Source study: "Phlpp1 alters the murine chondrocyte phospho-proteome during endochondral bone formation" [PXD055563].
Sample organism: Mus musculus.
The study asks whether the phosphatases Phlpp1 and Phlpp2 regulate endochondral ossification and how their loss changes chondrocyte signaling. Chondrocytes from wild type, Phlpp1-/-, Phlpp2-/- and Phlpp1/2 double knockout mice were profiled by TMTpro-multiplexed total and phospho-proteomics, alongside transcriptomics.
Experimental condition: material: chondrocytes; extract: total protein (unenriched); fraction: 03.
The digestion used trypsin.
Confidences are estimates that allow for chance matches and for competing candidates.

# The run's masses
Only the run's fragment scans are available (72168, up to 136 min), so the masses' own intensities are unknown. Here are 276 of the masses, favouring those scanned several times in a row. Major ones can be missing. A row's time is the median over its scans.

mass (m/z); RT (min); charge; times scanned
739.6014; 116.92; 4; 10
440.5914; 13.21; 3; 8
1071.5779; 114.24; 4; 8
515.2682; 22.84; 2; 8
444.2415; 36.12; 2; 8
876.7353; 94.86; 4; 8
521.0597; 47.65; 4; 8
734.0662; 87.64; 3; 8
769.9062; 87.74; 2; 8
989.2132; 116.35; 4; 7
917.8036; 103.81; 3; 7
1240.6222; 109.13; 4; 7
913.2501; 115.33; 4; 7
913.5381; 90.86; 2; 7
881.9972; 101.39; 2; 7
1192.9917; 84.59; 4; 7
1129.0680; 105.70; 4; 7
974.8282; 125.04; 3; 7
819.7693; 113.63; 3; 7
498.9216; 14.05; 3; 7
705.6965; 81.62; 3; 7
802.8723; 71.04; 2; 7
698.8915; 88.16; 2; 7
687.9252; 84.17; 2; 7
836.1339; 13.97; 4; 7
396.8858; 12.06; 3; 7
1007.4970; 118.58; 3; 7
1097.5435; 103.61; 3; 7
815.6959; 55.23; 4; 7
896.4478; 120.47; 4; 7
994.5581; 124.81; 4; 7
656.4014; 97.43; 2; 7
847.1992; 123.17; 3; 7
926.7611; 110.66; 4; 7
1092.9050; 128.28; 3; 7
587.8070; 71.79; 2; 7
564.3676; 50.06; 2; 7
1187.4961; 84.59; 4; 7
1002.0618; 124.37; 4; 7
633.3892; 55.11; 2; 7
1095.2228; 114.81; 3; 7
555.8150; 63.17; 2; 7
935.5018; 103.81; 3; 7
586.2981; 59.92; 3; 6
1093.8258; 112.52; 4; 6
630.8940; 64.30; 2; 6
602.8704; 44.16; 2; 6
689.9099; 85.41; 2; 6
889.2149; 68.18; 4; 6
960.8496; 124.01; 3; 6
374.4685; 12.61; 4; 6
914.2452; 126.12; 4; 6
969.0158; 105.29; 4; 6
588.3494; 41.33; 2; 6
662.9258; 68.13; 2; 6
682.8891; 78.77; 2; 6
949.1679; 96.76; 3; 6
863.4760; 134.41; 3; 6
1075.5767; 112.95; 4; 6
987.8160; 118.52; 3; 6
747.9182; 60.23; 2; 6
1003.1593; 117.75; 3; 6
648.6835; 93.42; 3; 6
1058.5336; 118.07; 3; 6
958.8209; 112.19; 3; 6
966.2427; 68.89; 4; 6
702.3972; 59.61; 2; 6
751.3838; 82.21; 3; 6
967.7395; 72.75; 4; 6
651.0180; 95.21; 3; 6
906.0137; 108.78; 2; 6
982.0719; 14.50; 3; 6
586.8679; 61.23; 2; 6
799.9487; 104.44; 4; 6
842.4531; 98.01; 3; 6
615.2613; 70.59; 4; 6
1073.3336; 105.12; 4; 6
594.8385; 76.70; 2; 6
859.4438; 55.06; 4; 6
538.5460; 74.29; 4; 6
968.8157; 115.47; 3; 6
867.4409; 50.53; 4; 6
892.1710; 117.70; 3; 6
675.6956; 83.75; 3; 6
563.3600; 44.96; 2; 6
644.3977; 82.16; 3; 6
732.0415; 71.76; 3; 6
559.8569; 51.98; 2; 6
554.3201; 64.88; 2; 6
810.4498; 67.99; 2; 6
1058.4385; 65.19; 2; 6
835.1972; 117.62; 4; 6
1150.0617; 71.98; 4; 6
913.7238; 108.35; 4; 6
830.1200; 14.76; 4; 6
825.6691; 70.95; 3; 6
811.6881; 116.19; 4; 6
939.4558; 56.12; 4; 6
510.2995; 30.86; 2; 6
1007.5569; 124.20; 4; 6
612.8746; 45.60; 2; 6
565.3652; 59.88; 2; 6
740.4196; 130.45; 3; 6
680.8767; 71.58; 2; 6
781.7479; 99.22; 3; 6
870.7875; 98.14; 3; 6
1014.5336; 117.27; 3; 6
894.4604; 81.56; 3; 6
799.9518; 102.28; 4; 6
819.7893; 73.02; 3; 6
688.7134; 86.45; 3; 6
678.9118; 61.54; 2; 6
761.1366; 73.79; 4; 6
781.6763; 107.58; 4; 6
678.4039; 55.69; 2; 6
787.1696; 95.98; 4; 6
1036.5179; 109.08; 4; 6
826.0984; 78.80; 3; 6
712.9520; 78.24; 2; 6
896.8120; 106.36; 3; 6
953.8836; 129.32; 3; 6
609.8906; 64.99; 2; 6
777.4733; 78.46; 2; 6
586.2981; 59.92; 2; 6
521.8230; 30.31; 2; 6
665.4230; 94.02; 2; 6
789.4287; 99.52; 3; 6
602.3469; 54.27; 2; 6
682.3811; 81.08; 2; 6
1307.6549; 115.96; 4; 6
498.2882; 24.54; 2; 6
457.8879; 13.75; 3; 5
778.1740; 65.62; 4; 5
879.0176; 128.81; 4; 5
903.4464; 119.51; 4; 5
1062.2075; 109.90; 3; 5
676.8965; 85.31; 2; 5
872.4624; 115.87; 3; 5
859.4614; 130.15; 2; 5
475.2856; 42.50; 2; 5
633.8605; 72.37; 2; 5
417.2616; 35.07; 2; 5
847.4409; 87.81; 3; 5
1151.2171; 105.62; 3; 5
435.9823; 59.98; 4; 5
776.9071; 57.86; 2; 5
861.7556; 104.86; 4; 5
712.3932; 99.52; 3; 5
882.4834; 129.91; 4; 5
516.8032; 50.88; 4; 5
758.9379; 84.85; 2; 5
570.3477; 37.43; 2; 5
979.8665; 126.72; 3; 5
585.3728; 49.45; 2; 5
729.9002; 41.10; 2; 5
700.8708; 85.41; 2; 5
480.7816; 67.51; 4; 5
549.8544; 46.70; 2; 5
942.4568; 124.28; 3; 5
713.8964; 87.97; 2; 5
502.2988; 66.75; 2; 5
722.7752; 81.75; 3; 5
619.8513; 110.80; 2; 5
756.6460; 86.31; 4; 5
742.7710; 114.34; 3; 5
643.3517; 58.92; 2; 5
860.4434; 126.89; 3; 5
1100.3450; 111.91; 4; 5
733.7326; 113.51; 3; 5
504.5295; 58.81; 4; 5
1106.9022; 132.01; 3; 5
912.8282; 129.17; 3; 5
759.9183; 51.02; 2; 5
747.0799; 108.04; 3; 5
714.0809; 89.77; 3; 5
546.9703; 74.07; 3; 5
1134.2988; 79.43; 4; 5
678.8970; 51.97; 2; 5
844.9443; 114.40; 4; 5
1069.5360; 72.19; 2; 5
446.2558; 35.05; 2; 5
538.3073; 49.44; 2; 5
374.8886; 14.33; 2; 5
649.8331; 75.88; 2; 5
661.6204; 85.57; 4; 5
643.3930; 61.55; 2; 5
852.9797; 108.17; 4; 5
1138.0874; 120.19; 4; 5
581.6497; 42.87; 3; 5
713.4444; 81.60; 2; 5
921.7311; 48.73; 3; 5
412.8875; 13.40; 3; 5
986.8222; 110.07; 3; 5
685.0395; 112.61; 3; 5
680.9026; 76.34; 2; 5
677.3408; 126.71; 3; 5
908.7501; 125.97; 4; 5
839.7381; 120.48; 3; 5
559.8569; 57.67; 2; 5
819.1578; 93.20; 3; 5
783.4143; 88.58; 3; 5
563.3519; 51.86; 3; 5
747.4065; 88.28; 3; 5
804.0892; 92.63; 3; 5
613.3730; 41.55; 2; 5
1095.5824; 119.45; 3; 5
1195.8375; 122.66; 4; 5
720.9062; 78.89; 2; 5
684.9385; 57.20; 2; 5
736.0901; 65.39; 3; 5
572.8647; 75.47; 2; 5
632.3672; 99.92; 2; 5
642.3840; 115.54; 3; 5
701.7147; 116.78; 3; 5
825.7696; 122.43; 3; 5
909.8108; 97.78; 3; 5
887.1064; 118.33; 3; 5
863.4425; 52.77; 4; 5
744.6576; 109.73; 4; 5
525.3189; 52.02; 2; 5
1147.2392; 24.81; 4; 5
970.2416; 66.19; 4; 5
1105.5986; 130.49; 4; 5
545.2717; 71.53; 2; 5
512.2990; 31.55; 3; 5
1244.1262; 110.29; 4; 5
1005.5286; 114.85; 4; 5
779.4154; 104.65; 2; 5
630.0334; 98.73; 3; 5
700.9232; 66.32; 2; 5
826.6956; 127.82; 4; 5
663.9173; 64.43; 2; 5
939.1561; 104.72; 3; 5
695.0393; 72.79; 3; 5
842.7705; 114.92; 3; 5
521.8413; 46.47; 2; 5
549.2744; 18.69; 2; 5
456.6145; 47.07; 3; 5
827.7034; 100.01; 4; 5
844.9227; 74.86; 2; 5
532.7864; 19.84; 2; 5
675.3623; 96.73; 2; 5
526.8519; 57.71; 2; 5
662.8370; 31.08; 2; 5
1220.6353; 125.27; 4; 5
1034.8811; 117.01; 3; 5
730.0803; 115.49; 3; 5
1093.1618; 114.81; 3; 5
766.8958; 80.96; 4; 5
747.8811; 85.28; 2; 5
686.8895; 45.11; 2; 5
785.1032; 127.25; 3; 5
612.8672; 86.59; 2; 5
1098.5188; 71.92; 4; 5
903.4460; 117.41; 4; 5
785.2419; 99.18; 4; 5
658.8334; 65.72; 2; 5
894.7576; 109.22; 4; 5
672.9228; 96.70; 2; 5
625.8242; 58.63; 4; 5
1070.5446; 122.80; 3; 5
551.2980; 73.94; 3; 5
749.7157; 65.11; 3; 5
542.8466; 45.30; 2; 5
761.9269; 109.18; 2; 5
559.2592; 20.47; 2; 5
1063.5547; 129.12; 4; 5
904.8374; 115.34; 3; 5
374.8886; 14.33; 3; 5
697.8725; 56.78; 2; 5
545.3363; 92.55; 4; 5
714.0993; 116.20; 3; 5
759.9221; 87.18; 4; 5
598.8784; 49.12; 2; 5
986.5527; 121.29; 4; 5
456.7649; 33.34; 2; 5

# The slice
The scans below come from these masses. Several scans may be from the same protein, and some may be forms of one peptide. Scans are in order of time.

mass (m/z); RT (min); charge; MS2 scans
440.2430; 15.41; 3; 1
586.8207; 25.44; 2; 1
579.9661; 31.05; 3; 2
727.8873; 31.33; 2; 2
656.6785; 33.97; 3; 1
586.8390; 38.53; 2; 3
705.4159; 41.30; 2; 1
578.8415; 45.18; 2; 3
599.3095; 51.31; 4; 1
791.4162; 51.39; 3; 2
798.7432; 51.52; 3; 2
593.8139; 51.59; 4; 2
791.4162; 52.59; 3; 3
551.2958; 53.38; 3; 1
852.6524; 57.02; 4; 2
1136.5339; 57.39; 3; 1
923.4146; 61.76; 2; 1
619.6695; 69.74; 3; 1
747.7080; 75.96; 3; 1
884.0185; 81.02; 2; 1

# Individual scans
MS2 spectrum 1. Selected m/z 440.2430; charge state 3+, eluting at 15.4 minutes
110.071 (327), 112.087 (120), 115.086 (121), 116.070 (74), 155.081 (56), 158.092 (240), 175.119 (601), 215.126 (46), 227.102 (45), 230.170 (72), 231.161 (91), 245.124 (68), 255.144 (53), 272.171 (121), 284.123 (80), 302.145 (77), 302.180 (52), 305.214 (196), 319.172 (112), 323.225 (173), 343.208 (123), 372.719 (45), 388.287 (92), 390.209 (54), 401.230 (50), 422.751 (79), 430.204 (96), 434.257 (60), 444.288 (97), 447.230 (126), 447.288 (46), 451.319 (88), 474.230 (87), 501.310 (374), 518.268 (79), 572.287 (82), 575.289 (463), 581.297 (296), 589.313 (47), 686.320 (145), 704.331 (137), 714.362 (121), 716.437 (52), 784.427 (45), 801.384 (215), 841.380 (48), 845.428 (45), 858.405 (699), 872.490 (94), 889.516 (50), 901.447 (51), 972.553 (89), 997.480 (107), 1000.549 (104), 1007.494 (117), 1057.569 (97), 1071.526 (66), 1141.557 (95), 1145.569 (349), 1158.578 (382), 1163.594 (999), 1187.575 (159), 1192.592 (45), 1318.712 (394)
Candidate peptides:
1. (+304.21)-RGPEGAQGSR (99%)
Identified fragments: 112.087 (R-NH3 immonium), 155.081 (internal GP), 158.092 (y1-NH3), 175.119 (y1), 227.102 (internal PE), 231.161 (b1 2+), 245.124 (y2-NH3), 284.123 (internal GPE), 302.145 (y3-NH3), 305.214 (cleaved tag), 319.172 (y3), 372.719 (b4 2+), 401.230 (b5 2+), 430.204 (y4-NH3), 447.230 (y4), 501.310 (b2-NH3), 518.268 (y5), 575.289 (y6), 686.320 (y7-H2O), 704.331 (y7), 784.427 (b5-NH3), 801.384 (y8), 841.380 (y9-NH3), 858.405 (y9), 872.490 (b6), 972.553 (a7), 1000.549 (b7), 1057.569 (b8), 1318.712 (precursor)

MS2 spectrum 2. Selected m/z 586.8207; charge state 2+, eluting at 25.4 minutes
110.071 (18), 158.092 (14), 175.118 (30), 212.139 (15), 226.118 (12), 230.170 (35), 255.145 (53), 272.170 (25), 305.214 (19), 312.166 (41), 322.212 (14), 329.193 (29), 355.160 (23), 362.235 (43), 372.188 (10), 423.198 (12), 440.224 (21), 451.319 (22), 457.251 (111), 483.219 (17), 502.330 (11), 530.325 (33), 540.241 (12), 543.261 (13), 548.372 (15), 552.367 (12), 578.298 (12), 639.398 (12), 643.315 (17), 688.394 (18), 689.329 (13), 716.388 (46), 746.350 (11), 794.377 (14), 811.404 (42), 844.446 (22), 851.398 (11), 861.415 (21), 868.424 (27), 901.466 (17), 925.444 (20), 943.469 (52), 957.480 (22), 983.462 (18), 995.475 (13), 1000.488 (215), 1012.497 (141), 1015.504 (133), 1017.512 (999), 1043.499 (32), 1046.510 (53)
Candidate peptides:
1. (+304.21)-GPAGEQGPR (99%)
Identified fragments: 158.092 (y1-NH3), 175.118 (y1), 226.118 (internal PAG), 255.145 (y2-NH3), 272.170 (y2), 305.214 (cleaved tag), 312.166 (y3-NH3), 329.193 (y3), 355.160 (internal PAGE), 362.235 (b1), 440.224 (y4-NH3), 457.251 (y4), 483.219 (internal PAGEQ), 502.330 (a3), 530.325 (b3), 540.241 (internal PAGEQG), 643.315 (y6), 688.394 (a5), 716.388 (b5), 794.377 (y8-NH3), 811.404 (y8), 844.446 (b6), 901.466 (b7)

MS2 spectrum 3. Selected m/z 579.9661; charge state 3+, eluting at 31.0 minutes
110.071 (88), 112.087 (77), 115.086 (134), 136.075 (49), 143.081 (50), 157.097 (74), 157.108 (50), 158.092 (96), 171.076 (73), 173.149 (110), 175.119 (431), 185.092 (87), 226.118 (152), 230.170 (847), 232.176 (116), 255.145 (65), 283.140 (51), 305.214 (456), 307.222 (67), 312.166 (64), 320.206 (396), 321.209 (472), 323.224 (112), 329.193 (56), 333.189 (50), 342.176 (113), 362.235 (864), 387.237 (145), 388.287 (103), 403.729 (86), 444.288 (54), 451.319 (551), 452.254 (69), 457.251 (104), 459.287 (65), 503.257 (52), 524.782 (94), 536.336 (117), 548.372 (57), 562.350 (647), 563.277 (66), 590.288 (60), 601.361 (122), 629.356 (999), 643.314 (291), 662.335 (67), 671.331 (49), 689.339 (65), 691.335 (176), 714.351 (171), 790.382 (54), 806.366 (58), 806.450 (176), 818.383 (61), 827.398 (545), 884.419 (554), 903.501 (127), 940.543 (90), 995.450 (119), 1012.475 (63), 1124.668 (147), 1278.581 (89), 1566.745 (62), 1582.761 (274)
Against scan 2, the neutral mass is about 565.25 Da heavier. The peaks in common include that scan's b1, y1, y3, y4 and y6.
Candidate peptides:
1. (+304.21)-GPP(+15.99)GPQGP(+15.99)AGEQGPR (75%)
Identified fragments: 112.087 (R-NH3 immonium), 157.108 (y1-H2O), 158.092 (y1-NH3), 175.119 (y1), 255.145 (y2-NH3), 283.140 (internal GPQ), 305.214 (cleaved tag), 312.166 (y3-NH3), 329.193 (y3), 362.235 (b1), 457.251 (y4), 459.287 (b2), 601.361 (a4), 629.356 (b4), 643.314 (y6), 714.351 (y7), 827.398 (y8), 884.419 (y9), 995.450 (y10-NH3), 1012.475 (y10)

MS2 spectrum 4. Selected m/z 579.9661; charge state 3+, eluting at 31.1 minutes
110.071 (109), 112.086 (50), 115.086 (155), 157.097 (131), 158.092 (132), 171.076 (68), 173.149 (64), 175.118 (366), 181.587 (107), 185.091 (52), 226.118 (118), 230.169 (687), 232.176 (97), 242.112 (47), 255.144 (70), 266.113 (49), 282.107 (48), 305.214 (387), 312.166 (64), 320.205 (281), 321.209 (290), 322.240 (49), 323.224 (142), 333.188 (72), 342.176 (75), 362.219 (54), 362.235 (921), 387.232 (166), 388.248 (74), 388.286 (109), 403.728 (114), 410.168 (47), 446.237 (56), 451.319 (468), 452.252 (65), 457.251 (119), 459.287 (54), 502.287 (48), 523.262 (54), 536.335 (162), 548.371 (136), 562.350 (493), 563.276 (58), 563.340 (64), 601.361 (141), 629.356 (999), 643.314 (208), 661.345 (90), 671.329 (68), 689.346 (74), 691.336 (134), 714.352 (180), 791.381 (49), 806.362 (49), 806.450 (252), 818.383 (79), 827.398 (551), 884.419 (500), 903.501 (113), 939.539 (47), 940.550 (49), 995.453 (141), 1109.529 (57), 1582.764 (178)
Against scan 2, this peptide measures about 565.25 Da heavier. The peaks in common include that scan's b1, y1, y4 and y6.
Candidate peptides:
1. (+304.21)-GPP(+15.99)GPQGP(+15.99)AGEQGPR (75%)
Identified fragments: 112.086 (R-NH3 immonium), 158.092 (y1-NH3), 175.118 (y1), 242.112 (internal GP(+15.99)A), 255.144 (y2-NH3), 305.214 (cleaved tag), 312.166 (y3-NH3), 362.235 (b1), 457.251 (y4), 459.287 (b2), 601.361 (a4), 629.356 (b4), 643.314 (y6), 714.352 (y7), 827.398 (y8), 884.419 (y9), 995.453 (y10-NH3), 1109.529 (y11)

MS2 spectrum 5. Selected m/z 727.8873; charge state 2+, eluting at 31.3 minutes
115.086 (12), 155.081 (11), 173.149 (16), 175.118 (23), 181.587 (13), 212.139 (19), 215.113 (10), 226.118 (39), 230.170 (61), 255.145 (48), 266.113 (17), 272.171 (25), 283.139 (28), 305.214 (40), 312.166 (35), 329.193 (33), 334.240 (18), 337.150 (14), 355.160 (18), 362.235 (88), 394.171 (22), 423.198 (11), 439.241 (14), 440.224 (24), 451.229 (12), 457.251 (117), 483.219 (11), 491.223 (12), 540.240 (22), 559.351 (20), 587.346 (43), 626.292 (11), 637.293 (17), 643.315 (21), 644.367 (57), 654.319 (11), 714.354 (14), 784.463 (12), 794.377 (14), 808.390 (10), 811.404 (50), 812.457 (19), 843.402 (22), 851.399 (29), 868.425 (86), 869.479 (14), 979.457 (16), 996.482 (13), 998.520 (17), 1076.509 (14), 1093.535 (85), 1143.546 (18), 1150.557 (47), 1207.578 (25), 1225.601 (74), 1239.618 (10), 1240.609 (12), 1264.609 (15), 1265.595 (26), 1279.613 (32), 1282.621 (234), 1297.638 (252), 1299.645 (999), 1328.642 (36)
Compared with scan 2, the neutral mass is about 282.13 Da heavier. Shared peaks include that scan's b1, y1, y2, y3, y4, y6 and y8. Moved by the same mass: scan 2's b3 to 812.457 (b6 here), b5 to 998.520 (b8 here).
Candidate peptides:
1. (+304.21)-GPQGPAGEQGPR (99%)
Identified fragments: 175.118 (y1), 226.118 (internal GPA), 255.145 (y2-NH3), 272.171 (y2), 283.139 (internal PQG), 305.214 (cleaved tag), 312.166 (y3-NH3), 329.193 (y3), 334.240 (a1), 355.160 (internal PAGE), 362.235 (b1), 439.241 (y4-H2O), 440.224 (y4-NH3), 451.229 (internal PQGPA), 457.251 (y4), 483.219 (internal PAGEQ), 540.240 (internal PAGEQG), 559.351 (a3), 587.346 (b3), 626.292 (y6-NH3), 643.315 (y6), 644.367 (b4), 714.354 (y7), 784.463 (a6), 794.377 (y8-NH3), 811.404 (y8), 812.457 (b6), 851.399 (y9-NH3), 868.425 (y9), 869.479 (b7), 979.457 (y10-NH3), 996.482 (y10), 998.520 (b8), 1076.509 (y11-NH3), 1093.535 (y11)

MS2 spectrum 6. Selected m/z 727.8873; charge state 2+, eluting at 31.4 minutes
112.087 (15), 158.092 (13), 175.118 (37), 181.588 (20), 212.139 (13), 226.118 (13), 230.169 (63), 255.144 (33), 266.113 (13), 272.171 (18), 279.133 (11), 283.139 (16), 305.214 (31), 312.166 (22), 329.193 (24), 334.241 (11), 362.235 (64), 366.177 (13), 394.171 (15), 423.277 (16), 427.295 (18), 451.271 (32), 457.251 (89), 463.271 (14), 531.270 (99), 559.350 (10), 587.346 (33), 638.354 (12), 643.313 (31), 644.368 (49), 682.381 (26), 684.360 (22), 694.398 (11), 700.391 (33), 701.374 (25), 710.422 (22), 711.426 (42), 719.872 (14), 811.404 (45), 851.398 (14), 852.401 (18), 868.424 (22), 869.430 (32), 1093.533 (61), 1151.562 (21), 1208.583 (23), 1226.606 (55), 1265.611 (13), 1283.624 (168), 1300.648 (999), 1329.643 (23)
The same precursor as scan 5 and at about the same time. The peaks in common include that scan's y1, y2, y3, y4, y6, y8, y9 and y11.
Candidate peptides:
1. (+304.21)-GPQGPAGEQGPR (99%)
Identified fragments: 112.087 (R-NH3 immonium), 158.092 (y1-NH3), 175.118 (y1), 226.118 (internal GPA), 255.144 (y2-NH3), 272.171 (y2), 283.139 (internal PQG), 305.214 (cleaved tag), 312.166 (y3-NH3), 329.193 (y3), 334.241 (a1), 362.235 (b1), 457.251 (y4), 559.350 (a3), 587.346 (b3), 643.313 (y6), 644.368 (b4), 811.404 (y8), 851.398 (y9-NH3), 868.424 (y9), 1093.533 (y11)

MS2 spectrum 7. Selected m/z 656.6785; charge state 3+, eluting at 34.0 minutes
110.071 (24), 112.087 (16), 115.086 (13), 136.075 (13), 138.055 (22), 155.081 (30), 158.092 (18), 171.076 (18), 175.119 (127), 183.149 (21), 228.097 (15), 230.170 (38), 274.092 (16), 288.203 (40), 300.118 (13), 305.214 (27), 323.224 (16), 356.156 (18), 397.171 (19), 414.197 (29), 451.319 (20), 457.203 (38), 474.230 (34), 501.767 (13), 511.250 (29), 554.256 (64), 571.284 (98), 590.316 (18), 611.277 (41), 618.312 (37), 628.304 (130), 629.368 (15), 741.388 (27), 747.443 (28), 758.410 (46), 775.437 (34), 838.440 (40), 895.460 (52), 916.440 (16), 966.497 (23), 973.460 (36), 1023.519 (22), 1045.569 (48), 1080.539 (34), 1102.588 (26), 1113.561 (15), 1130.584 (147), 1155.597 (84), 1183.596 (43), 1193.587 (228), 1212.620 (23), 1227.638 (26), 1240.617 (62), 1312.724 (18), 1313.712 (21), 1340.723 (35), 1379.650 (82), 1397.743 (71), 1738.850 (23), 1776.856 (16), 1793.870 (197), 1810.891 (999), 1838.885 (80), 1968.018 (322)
Candidate peptides:
1. (+304.21)-GARGEP(+15.99)GGAGPIGPP(+15.99)GER (75%)
Identified fragments: 112.087 (R-NH3 immonium), 158.092 (y1-NH3), 175.119 (y1), 228.097 (internal P(+15.99)GG), 300.118 (internal GEP(+15.99)), 305.214 (cleaved tag), 356.156 (internal P(+15.99)GGAG), 397.171 (internal PP(+15.99)GE), 457.203 (y4-NH3), 474.230 (y4), 501.767 (b8 2+), 554.256 (y5-NH3), 571.284 (y5), 611.277 (y6-NH3), 628.304 (y6), 629.368 (b4-NH3), 741.388 (y7), 747.443 (a5), 758.410 (b5-NH3), 775.437 (b5), 838.440 (y8), 895.460 (y9), 966.497 (y10), 1023.519 (y11), 1080.539 (y12), 1102.588 (a10), 1113.561 (b10-NH3), 1130.584 (b10), 1193.587 (y13), 1227.638 (b11), 1312.724 (a12), 1340.723 (b12), 1379.650 (y15), 1397.743 (b13), 1968.018 (precursor)

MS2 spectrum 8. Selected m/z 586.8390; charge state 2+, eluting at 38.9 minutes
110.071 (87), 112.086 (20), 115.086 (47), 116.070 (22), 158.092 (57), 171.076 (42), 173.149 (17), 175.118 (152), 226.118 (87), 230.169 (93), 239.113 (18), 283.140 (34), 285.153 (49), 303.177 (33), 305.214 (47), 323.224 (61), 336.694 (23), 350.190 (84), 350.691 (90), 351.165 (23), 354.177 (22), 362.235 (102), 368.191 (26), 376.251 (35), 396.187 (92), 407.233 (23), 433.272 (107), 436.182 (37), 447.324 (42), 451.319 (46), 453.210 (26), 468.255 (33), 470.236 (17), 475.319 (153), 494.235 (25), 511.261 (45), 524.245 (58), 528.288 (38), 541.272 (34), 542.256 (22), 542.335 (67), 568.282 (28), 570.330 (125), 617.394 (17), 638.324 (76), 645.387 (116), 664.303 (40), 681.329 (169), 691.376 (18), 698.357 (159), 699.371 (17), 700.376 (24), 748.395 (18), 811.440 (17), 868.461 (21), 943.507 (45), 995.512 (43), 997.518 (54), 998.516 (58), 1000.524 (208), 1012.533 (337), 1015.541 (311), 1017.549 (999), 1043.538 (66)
Candidate peptides:
1. (+304.21)-GLP(+15.99)GPQGAR (75%)
Identified fragments: 112.086 (R-NH3 immonium), 158.092 (y1-NH3), 175.118 (y1), 283.140 (internal GPQ), 303.177 (y3), 305.214 (cleaved tag), 354.177 (internal PQGA), 362.235 (b1), 396.187 (internal P(+15.99)GPQ), 447.324 (a2), 453.210 (internal P(+15.99)GPQG), 475.319 (b2), 511.261 (y5-NH3), 524.245 (internal P(+15.99)GPQGA), 528.288 (y5), 568.282 (y6-NH3), 617.394 (a4), 645.387 (b4), 681.329 (y7-NH3), 698.357 (y7), 811.440 (y8)

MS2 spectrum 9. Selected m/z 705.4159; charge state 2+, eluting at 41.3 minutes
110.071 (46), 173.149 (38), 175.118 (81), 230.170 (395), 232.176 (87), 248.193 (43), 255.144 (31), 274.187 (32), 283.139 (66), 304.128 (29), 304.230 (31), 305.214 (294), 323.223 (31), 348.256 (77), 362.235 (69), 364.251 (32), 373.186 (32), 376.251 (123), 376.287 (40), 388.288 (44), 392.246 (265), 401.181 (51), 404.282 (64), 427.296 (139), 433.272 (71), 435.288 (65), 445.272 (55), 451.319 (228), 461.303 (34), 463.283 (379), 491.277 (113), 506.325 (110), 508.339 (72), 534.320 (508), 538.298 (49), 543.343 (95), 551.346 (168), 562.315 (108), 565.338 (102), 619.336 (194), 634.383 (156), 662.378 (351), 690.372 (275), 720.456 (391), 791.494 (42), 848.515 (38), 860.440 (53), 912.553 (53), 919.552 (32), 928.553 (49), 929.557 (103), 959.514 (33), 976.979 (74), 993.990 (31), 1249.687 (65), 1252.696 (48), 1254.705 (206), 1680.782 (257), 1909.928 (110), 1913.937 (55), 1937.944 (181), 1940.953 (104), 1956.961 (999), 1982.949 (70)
Candidate peptides:
1. (+304.21)-GEAGAP(+15.99)GVK(+304.21) (75%)
Identified fragments: 305.214 (cleaved tag), 362.235 (b1), 451.319 (y1), 463.283 (a2), 491.277 (b2), 534.320 (a3), 562.315 (b3), 619.336 (b4), 662.378 (a5), 690.372 (b5), 720.456 (y4), 791.494 (y5), 848.515 (y6), 860.440 (b7), 919.552 (y7), 959.514 (b8)

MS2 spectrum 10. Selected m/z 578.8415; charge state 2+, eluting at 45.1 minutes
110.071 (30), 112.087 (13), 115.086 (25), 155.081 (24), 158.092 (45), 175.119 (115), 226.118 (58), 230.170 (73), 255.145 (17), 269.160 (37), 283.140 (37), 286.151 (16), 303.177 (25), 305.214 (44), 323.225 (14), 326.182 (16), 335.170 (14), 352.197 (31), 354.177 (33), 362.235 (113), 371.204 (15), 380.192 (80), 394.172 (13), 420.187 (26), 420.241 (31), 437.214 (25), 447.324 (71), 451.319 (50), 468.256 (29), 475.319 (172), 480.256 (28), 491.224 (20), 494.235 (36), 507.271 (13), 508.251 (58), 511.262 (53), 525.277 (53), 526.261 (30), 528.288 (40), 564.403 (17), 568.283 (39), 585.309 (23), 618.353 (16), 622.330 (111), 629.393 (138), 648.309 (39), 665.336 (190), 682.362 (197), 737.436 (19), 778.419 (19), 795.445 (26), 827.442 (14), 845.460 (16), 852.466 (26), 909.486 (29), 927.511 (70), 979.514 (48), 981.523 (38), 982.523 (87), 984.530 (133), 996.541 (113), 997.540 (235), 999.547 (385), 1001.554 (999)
Candidate peptides:
1. (+304.21)-GLPGPQGAR (99%)
Identified fragments: 112.087 (R-NH3 immonium), 158.092 (y1-NH3), 175.119 (y1), 283.140 (internal GPQ), 286.151 (y3-NH3), 303.177 (y3), 305.214 (cleaved tag), 354.177 (internal PQGA), 362.235 (b1), 380.192 (internal PGPQ), 437.214 (internal PGPQG), 447.324 (a2), 475.319 (b2), 508.251 (internal PGPQGA), 511.262 (y5-NH3), 528.288 (y5), 568.283 (y6-NH3), 585.309 (y6), 629.393 (b4), 665.336 (y7-NH3), 682.362 (y7), 778.419 (y8-NH3), 795.445 (y8)

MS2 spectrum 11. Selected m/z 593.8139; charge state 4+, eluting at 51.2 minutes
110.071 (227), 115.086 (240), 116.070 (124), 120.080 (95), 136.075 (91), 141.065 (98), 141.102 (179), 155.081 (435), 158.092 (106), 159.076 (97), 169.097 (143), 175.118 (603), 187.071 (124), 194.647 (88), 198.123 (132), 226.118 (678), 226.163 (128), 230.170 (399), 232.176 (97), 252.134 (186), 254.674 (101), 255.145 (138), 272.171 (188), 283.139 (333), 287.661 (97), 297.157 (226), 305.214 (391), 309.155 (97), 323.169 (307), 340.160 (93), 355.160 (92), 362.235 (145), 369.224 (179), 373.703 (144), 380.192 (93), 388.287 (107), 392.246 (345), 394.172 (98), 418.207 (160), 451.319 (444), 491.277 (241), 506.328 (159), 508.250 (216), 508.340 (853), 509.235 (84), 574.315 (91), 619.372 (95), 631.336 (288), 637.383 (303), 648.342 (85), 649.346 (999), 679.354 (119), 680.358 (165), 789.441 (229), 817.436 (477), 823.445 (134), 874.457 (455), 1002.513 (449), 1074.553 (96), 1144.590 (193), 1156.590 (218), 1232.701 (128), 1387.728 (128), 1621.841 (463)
Candidate peptides:
1. (+304.21)-GETGPAGPQGAPGPAGEEGK(+304.21) (99%)
Identified fragments: 226.118 (internal GPA), 226.163 (y1 2+), 252.134 (internal PGP), 254.674 (y2 2+), 283.139 (internal GPQ), 305.214 (cleaved tag), 323.169 (internal PAGP), 340.160 (internal GPQG), 355.160 (internal PAGE), 362.235 (b1), 380.192 (internal PGPAG), 451.319 (y1), 491.277 (b2), 508.250 (internal PAGPQG), 508.340 (y2), 509.235 (internal PGPAGE), 574.315 (b3-H2O), 619.372 (y3-H2O), 631.336 (b4-H2O), 637.383 (y3), 649.346 (b4), 789.441 (a6), 817.436 (b6), 823.445 (y5), 874.457 (b7), 1156.590 (b10)

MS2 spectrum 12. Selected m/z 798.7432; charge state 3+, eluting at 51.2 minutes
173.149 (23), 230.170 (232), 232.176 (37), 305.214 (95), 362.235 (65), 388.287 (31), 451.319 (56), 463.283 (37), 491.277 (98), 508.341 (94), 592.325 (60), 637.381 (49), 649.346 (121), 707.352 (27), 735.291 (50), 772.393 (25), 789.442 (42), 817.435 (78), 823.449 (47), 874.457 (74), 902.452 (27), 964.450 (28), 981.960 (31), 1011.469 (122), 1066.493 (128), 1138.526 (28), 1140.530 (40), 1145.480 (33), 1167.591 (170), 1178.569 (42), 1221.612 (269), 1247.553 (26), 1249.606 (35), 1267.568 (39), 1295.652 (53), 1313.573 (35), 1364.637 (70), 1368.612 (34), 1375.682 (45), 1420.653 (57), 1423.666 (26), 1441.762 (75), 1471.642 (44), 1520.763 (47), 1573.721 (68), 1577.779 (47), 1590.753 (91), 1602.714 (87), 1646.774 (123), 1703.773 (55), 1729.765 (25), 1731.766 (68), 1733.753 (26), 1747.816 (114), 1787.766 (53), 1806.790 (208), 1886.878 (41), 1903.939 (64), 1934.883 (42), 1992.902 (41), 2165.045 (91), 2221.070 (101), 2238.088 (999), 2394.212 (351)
Candidate peptides: none found

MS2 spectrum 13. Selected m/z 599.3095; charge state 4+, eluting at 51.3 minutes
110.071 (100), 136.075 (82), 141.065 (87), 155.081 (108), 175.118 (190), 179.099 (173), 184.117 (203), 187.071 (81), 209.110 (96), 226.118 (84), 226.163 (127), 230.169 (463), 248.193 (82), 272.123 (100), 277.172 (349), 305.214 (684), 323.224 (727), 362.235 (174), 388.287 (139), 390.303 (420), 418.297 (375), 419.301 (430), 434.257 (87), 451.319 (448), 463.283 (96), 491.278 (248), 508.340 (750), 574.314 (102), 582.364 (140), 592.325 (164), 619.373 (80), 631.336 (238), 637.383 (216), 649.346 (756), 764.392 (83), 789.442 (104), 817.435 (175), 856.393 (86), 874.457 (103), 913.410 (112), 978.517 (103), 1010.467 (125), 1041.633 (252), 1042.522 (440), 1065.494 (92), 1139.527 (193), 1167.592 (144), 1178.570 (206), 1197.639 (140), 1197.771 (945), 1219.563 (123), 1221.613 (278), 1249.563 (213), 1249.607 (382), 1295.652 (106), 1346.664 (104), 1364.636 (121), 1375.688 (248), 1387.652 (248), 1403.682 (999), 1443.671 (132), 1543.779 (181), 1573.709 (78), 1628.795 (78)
Candidate peptides: no confident match

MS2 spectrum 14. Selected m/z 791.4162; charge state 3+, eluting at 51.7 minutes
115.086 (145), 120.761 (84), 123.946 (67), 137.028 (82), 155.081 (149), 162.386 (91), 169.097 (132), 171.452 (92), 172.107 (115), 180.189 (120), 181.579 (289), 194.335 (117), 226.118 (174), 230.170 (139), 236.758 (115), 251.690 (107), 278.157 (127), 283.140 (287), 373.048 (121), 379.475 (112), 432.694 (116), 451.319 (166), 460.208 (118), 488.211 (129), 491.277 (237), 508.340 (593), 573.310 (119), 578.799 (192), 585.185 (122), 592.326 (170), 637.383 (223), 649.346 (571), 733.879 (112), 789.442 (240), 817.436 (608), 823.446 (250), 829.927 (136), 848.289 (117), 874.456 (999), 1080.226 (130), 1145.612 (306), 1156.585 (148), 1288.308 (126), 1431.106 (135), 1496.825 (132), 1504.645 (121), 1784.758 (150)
Same neutral mass as scan 11, in a different charge state. Recurring here: scan 11's b4, b6, b7, b10, y1, y2, y3 and y5.
Candidate peptides:
1. (+304.21)-GETGPAGPQGAPGPAGEEGK(+304.21) (99%)
Identified fragments: 155.081 (internal GP), 169.097 (internal PA), 226.118 (internal PQ), 283.140 (internal GPQ), 451.319 (y1), 491.277 (b2), 508.340 (y2), 573.310 (y9 2+), 592.326 (b3), 637.383 (y3), 649.346 (b4), 789.442 (a6), 817.436 (b6), 823.446 (y5), 874.456 (b7), 1145.612 (y9), 1156.585 (b10)

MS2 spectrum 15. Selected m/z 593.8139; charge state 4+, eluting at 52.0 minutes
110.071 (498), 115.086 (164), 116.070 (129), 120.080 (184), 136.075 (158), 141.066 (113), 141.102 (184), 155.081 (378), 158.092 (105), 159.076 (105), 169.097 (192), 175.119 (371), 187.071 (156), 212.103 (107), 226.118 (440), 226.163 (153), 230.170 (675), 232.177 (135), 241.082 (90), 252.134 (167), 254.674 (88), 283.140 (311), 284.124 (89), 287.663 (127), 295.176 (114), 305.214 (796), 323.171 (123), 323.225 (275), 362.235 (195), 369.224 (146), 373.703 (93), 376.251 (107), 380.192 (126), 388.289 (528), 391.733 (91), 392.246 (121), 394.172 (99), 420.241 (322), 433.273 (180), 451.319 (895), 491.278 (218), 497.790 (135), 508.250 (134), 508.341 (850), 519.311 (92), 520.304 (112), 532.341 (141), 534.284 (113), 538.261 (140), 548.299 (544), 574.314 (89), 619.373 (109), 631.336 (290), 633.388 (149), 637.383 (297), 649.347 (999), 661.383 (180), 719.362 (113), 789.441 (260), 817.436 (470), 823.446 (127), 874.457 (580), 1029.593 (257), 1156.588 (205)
Same precursor as scan 11. Recurring here: that scan's b7, b10, y1, y1 2+, y2, y2 2+, y3 and y5.
Candidate peptides:
1. (+304.21)-GETGPAGPQGAPGPAGEEGK(+304.21) (99%)
Identified fragments: 226.118 (internal GPA), 226.163 (y1 2+), 252.134 (internal PGP), 254.674 (y2 2+), 283.140 (internal GPQ), 305.214 (cleaved tag), 323.171 (internal PAGP), 362.235 (b1), 380.192 (internal PGPAG), 451.319 (y1), 491.278 (b2), 508.250 (internal PAGPQG), 508.341 (y2), 574.314 (b3-H2O), 619.373 (y3-H2O), 631.336 (b4-H2O), 637.383 (y3), 649.347 (b4), 789.441 (a6), 817.436 (b6), 823.446 (y5), 874.457 (b7), 1156.588 (b10)

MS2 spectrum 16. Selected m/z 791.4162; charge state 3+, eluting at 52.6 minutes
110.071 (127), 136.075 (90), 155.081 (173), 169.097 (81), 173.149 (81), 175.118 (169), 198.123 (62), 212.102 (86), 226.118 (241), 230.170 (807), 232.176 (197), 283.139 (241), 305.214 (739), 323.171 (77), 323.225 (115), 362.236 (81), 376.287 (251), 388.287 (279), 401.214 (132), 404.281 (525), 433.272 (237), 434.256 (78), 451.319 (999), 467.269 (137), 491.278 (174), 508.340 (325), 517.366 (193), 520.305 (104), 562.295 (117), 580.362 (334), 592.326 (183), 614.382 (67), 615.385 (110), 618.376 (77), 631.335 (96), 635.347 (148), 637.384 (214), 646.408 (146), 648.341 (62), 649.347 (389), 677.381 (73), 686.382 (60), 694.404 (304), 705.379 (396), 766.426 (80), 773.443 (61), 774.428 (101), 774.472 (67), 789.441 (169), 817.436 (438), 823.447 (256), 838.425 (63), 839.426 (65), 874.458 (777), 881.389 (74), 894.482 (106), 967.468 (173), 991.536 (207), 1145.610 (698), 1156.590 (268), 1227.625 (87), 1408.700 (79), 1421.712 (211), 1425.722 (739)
The same precursor as scan 14. The peaks in common include that scan's b6, b7, b10, y1, y2, y3, y5 and y9.
Candidate peptides:
1. (+304.21)-GETGPAGPQGAPGPAGEEGK(+304.21) (99%)
Identified fragments: 226.118 (internal GPA), 283.139 (internal GPQ), 305.214 (cleaved tag), 323.171 (internal PAGP), 362.236 (b1), 451.319 (y1), 491.278 (b2), 508.340 (y2), 592.326 (b3), 631.335 (b4-H2O), 637.384 (y3), 649.347 (b4), 766.426 (y4), 789.441 (a6), 817.436 (b6), 823.447 (y5), 874.458 (b7), 894.482 (y6), 991.536 (y7), 1145.610 (y9), 1156.590 (b10), 1227.625 (b11)

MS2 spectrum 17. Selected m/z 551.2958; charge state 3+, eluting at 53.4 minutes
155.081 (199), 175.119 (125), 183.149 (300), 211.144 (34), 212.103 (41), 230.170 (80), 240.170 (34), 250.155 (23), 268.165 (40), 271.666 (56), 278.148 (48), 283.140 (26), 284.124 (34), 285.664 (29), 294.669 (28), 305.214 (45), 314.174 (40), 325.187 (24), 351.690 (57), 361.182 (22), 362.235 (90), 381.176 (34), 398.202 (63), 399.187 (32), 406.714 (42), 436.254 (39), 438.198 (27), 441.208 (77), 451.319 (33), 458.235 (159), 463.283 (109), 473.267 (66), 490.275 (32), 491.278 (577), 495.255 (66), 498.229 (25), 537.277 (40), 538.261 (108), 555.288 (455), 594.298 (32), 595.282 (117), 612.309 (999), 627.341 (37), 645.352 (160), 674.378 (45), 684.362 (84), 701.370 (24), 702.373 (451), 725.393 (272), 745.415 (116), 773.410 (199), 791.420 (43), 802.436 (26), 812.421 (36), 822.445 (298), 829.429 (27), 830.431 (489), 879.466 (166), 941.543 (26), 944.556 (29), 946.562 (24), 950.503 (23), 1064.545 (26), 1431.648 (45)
Candidate peptides:
1. (+304.21)-GEPGGAGPIGPPGER (99%)
Identified fragments: 155.081 (internal PG), 175.119 (y1), 183.149 (internal PI-CO), 211.144 (internal PI), 212.103 (internal PGG), 268.165 (internal GPI), 278.148 (y5 2+), 283.140 (internal PGGA), 284.124 (internal EPG), 305.214 (cleaved tag), 325.187 (internal GPIG), 361.182 (y3), 362.235 (b1), 381.176 (internal PPGE), 441.208 (y4-NH3), 458.235 (y4), 463.283 (a2), 473.267 (b2-H2O), 491.278 (b2), 537.277 (y5-H2O), 538.261 (y5-NH3), 555.288 (y5), 594.298 (y6-H2O), 595.282 (y6-NH3), 612.309 (y6), 627.341 (b4-H2O), 645.352 (b4), 674.378 (a5), 684.362 (b5-H2O), 702.373 (b5), 725.393 (y7), 745.415 (a6), 773.410 (b6), 802.436 (a7), 812.421 (b7-H2O), 822.445 (y8), 830.431 (b7), 879.466 (y9), 950.503 (y10), 1064.545 (y12)

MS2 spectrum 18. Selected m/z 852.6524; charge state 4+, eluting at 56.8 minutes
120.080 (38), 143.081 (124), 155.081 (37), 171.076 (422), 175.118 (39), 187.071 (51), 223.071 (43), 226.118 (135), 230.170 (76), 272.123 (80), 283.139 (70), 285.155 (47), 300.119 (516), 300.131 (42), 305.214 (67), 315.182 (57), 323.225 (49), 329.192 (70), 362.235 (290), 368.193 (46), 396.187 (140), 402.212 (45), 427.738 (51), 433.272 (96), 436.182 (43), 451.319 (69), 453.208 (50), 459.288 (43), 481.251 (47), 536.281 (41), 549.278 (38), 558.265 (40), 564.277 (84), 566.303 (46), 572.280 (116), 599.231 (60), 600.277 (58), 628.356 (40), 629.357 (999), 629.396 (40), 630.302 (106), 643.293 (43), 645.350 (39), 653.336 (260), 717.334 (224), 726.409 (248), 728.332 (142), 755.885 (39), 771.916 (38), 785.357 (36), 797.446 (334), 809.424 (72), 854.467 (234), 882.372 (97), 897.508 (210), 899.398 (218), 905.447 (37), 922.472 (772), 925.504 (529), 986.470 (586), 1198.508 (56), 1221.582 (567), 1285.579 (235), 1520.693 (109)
Candidate peptides:
1. (+304.21)-GPP(+15.99)GPAGAP(+15.99)GP(+15.99)QGFQGNPGEP(+15.99)GEP(+15.99)GVSGPM(+15.99)GPR (20%)
2. (+304.21)-GPP(+15.99)GPAGAP(+15.99)GPQGFQGNP(+15.99)GEP(+15.99)GEP(+15.99)GVSGP(+15.99)MGPR (20%)
Same sequence; the site is what is uncertain.
Identified fragments for the first candidate: 120.080 (F immonium), 143.081 (internal P(+15.99)G-CO), 155.081 (internal GP), 171.076 (internal P(+15.99)G), 175.118 (y1), 187.071 (internal GE), 226.118 (internal GPA), 283.139 (internal GPAG), 300.119 (internal GEP(+15.99)), 300.131 (internal QGN), 305.214 (cleaved tag), 329.192 (y3), 362.235 (b1), 396.187 (internal P(+15.99)GPAG), 459.288 (b2), 558.265 (y11 2+), 566.303 (y6-CH4SO), 629.357 (b4), 630.302 (y6), 643.293 (y13 2+), 653.336 (y7-CH4SO), 717.334 (y7), 726.409 (b5), 797.446 (b6), 809.424 (y9-CH4SO), 854.467 (b7), 897.508 (a8), 922.472 (y10-CH4SO), 925.504 (b8), 986.470 (y10), 1221.582 (y13-CH4SO), 1285.579 (y13)

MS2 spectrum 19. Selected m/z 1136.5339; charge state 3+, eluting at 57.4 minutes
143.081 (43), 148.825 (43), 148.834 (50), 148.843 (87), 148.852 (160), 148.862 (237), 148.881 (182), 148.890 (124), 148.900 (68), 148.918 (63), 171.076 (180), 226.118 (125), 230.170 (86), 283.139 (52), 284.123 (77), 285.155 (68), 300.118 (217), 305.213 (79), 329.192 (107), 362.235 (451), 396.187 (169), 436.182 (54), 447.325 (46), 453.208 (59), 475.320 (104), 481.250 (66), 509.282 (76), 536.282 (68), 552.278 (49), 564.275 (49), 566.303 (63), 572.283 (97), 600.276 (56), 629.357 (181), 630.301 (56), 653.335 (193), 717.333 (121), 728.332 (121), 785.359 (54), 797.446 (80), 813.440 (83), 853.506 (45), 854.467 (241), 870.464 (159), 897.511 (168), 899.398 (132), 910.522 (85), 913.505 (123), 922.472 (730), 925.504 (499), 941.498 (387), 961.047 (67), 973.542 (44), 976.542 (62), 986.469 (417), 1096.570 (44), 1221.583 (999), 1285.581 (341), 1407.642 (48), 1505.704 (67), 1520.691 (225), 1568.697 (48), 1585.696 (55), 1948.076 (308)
Candidate peptides:
1. (+304.21)-GPP(+15.99)GPAGAP(+15.99)GP(+15.99)QGFQGNPGEP(+15.99)GEP(+15.99)GVSGP(+15.99)MGPR (25%)
2. (+304.21)-GP(+15.99)PGPAGAP(+15.99)GP(+15.99)QGFQGNPGEP(+15.99)GEP(+15.99)GVSGPM(+15.99)GPR (10%)
Same sequence; the site is what is uncertain.
Identified fragments for the first candidate: 226.118 (internal GPA), 283.139 (internal GPAG), 284.123 (internal P(+15.99)GP(+15.99)), 300.118 (internal GEP(+15.99)), 305.213 (cleaved tag), 329.192 (y3), 362.235 (b1), 396.187 (internal P(+15.99)GPAG), 629.357 (b4), 630.301 (y6), 717.333 (y7), 797.446 (b6), 854.467 (b7), 897.511 (a8), 925.504 (b8), 986.469 (y10), 1285.581 (y13), 1568.697 (y16)

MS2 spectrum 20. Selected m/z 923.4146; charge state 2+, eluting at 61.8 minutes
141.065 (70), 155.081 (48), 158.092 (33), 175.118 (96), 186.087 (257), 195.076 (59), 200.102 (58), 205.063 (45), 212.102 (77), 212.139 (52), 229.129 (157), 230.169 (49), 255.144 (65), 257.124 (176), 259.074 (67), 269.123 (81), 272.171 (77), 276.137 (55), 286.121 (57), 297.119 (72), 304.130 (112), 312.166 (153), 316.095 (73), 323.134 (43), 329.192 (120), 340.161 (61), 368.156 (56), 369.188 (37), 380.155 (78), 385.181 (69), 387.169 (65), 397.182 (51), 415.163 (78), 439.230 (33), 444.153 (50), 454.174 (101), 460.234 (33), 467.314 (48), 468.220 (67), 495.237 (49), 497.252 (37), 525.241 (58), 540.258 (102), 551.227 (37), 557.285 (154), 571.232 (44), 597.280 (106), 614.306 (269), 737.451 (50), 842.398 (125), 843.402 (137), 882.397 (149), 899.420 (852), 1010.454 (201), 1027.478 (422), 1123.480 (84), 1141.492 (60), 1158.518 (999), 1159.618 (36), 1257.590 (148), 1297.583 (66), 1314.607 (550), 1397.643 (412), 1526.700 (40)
Candidate peptides:
1. AGGAQM(+15.99)GVMQGPMGPMGPR (99%)
Identified fragments: 155.081 (internal GP), 158.092 (a3), 175.118 (y1), 186.087 (b3), 200.102 (internal AQ), 205.063 (internal M(+15.99)G), 229.129 (a4), 255.144 (y2-NH3), 257.124 (b4), 272.171 (y2), 286.121 (internal GPM), 304.130 (internal M(+15.99)GV), 312.166 (y3-NH3), 329.192 (y3), 368.156 (b5-NH3), 385.181 (b5), 460.234 (y4), 468.220 (b6-CH4SO), 525.241 (b7-CH4SO), 540.258 (y5-NH3), 557.285 (y5), 571.232 (b7-H2O), 597.280 (y6-NH3), 614.306 (y6), 842.398 (y8), 882.397 (y9-NH3), 899.420 (y9), 1010.454 (y10-NH3), 1027.478 (y10), 1141.492 (y11-NH3), 1158.518 (y11), 1257.590 (y12), 1297.583 (y13-NH3), 1314.607 (y13), 1397.643 (y14-CH4SO)

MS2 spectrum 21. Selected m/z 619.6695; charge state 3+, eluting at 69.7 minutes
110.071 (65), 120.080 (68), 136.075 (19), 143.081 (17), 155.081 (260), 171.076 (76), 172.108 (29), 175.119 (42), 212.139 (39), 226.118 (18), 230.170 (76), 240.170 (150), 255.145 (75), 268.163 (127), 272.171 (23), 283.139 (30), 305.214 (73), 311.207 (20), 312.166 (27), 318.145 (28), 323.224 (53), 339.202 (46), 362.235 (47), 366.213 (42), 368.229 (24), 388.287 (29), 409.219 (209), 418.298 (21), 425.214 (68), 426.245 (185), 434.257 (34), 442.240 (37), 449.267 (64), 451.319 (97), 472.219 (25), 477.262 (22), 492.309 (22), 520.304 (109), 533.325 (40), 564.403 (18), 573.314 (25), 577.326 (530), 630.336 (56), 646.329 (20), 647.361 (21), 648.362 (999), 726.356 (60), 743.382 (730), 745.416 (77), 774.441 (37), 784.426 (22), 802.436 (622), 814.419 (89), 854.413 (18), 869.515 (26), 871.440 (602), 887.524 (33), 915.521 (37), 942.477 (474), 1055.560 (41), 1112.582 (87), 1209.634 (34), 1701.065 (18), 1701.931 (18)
Candidate peptides:
1. (+304.21)-GSAGAPGIAGAP(+15.99)GFPGPR (75%)
Identified fragments: 120.080 (F immonium), 143.081 (internal P(+15.99)G-CO), 155.081 (internal PG), 171.076 (internal P(+15.99)G), 175.119 (y1), 226.118 (internal GAP), 255.145 (y2-NH3), 268.163 (internal PGI), 272.171 (y2), 283.139 (internal GAPG), 305.214 (cleaved tag), 312.166 (y3-NH3), 318.145 (internal P(+15.99)GF), 339.202 (internal APGI), 362.235 (b1), 409.219 (y4-NH3), 426.245 (y4), 449.267 (b2), 472.219 (internal P(+15.99)GFPG), 492.309 (a3), 520.304 (b3), 573.314 (y5), 577.326 (b4), 630.336 (y6), 648.362 (b5), 726.356 (y7-NH3), 743.382 (y7), 745.416 (b6), 774.441 (a7), 784.426 (b7-H2O), 802.436 (b7), 814.419 (y8), 854.413 (y9-NH3), 871.440 (y9), 887.524 (a8), 915.521 (b8), 942.477 (y10), 1055.560 (y11), 1112.582 (y12), 1209.634 (y13)

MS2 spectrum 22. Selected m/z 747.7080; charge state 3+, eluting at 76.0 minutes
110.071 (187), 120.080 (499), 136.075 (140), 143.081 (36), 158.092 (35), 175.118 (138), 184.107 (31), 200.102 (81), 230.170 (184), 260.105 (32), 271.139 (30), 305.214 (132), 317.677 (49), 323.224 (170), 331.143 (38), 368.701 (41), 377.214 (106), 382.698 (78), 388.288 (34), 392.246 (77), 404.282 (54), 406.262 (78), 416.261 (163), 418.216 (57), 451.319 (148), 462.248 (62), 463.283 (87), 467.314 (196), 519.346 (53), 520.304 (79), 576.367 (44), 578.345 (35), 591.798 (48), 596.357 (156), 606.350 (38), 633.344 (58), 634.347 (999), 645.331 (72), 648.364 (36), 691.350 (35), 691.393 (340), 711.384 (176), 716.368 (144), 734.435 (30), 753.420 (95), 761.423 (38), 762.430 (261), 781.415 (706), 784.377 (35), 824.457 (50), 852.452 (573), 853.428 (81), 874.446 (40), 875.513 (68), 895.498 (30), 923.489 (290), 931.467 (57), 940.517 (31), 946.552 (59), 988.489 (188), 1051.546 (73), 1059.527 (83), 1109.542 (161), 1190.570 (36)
Candidate peptides:
1. (+304.21)-SAGNFAAQM(+15.99)AGGYDEK(+304.21) (99%)
Identified fragments: 120.080 (F immonium), 136.075 (Y immonium), 143.081 (internal AA), 200.102 (internal AQ), 271.139 (internal AAQ), 305.214 (cleaved tag), 392.246 (b1), 451.319 (y1), 463.283 (b2), 520.304 (b3), 606.350 (a4), 634.347 (b4), 753.420 (a5), 781.415 (b5), 824.457 (a6), 852.452 (b6), 895.498 (a7), 923.489 (b7), 1051.546 (b8), 1190.570 (y8)

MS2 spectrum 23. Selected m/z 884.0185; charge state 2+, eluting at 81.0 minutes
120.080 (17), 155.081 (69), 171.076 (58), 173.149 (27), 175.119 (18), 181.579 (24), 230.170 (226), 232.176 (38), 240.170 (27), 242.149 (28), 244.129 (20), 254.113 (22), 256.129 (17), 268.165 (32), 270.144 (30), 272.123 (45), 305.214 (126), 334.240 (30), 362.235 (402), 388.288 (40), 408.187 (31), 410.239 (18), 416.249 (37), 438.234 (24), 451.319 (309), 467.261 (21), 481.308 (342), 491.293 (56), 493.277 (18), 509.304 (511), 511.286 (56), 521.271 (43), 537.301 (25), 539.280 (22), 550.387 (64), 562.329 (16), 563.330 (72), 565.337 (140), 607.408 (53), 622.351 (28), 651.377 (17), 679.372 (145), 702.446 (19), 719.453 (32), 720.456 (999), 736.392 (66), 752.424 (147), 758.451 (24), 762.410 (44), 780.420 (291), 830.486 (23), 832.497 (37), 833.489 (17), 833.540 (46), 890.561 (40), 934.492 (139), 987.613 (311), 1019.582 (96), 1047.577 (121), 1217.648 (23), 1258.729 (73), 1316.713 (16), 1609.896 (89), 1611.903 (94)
Candidate peptides:
1. (+304.21)-GFP(+15.99)GTPGLP(+15.99)GVK(+304.21) (90%)
Identified fragments: 120.080 (F immonium), 155.081 (internal PG), 171.076 (internal P(+15.99)G), 254.113 (internal P(+15.99)GT-H2O), 256.129 (internal GTP), 268.165 (internal PGL), 270.144 (internal P(+15.99)GV), 272.123 (internal P(+15.99)GT), 305.214 (cleaved tag), 334.240 (a1), 362.235 (b1), 438.234 (internal PGLP(+15.99)G), 451.319 (y1), 481.308 (a2), 491.293 (b2-H2O), 509.304 (b2), 537.301 (internal PGLP(+15.99)GV), 539.280 (internal P(+15.99)GTPGL), 550.387 (y2), 607.408 (y3), 622.351 (b3), 651.377 (a4), 679.372 (b4), 702.446 (y4-H2O), 720.456 (y4), 752.424 (a5), 762.410 (b5-H2O), 780.420 (b5), 833.540 (y5), 890.561 (y6), 934.492 (b7), 987.613 (y7), 1019.582 (a8), 1047.577 (b8), 1217.648 (b10), 1258.729 (y10), 1316.713 (b11)

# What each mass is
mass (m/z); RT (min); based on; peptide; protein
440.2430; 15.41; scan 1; (+304.21)-RGPEGAQGSR; Col2a1
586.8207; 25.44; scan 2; (+304.21)-GPAGEQGPR; Col2a1
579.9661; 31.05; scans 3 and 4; (+304.21)-GPP(+15.99)GPQGP(+15.99)AGEQGPR (uncertain); Col2a1, if the peptide is right
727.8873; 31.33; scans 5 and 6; (+304.21)-GPQGPAGEQGPR; Col2a1
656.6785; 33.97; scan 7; (+304.21)-GARGEP(+15.99)GGAGPIGPP(+15.99)GER (uncertain); Col2a1, if the peptide is right
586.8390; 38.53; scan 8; (+304.21)-GLP(+15.99)GPQGAR (uncertain); Col2a1, if the peptide is right
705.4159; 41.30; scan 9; (+304.21)-GEAGAP(+15.99)GVK(+304.21) (uncertain); Col2a1, if the peptide is right
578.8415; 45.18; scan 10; (+304.21)-GLPGPQGAR; Col2a1
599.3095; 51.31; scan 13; no label; -
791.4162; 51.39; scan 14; (+304.21)-GETGPAGPQGAPGPAGEEGK(+304.21); Col2a1
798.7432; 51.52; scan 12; no label; -
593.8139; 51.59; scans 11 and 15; (+304.21)-GETGPAGPQGAPGPAGEEGK(+304.21); Col2a1
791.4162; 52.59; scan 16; (+304.21)-GETGPAGPQGAPGPAGEEGK(+304.21); Col2a1
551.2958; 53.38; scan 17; (+304.21)-GEPGGAGPIGPPGER; Col2a1
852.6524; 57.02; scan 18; (+304.21)-GPP(+15.99)GPAGAP(+15.99)GP(+15.99)QGFQGNPGEP(+15.99)GEP(+15.99)GVSGPM(+15.99)GPR (only a guess); Col2a1, if the peptide is right
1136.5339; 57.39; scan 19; (+304.21)-GPP(+15.99)GPAGAP(+15.99)GP(+15.99)QGFQGNPGEP(+15.99)GEP(+15.99)GVSGP(+15.99)MGPR (only a guess); Col2a1, if the peptide is right
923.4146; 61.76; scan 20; AGGAQM(+15.99)GVMQGPMGPMGPR; Col2a1
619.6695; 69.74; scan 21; (+304.21)-GSAGAPGIAGAP(+15.99)GFPGPR (uncertain); Col2a1, if the peptide is right
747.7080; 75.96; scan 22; (+304.21)-SAGNFAAQM(+15.99)AGGYDEK(+304.21); Col2a1
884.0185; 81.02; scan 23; (+304.21)-GFP(+15.99)GTPGLP(+15.99)GVK(+304.21); Col2a1

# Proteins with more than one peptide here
- Scans 1, 2, 5, 6, 10, 11, 14, 15, 16, 17, 20, 22 and 23: 9 peptides of Collagen alpha-1(II) chain (Col2a1, P28481). These scans cover residues 122-133, 175-209, 267-287, 383-392, 471-490 and 495-509 of its 1487 residues. Scans 3, 4, 7, 8, 9, 18, 19 and 21 may belong here too.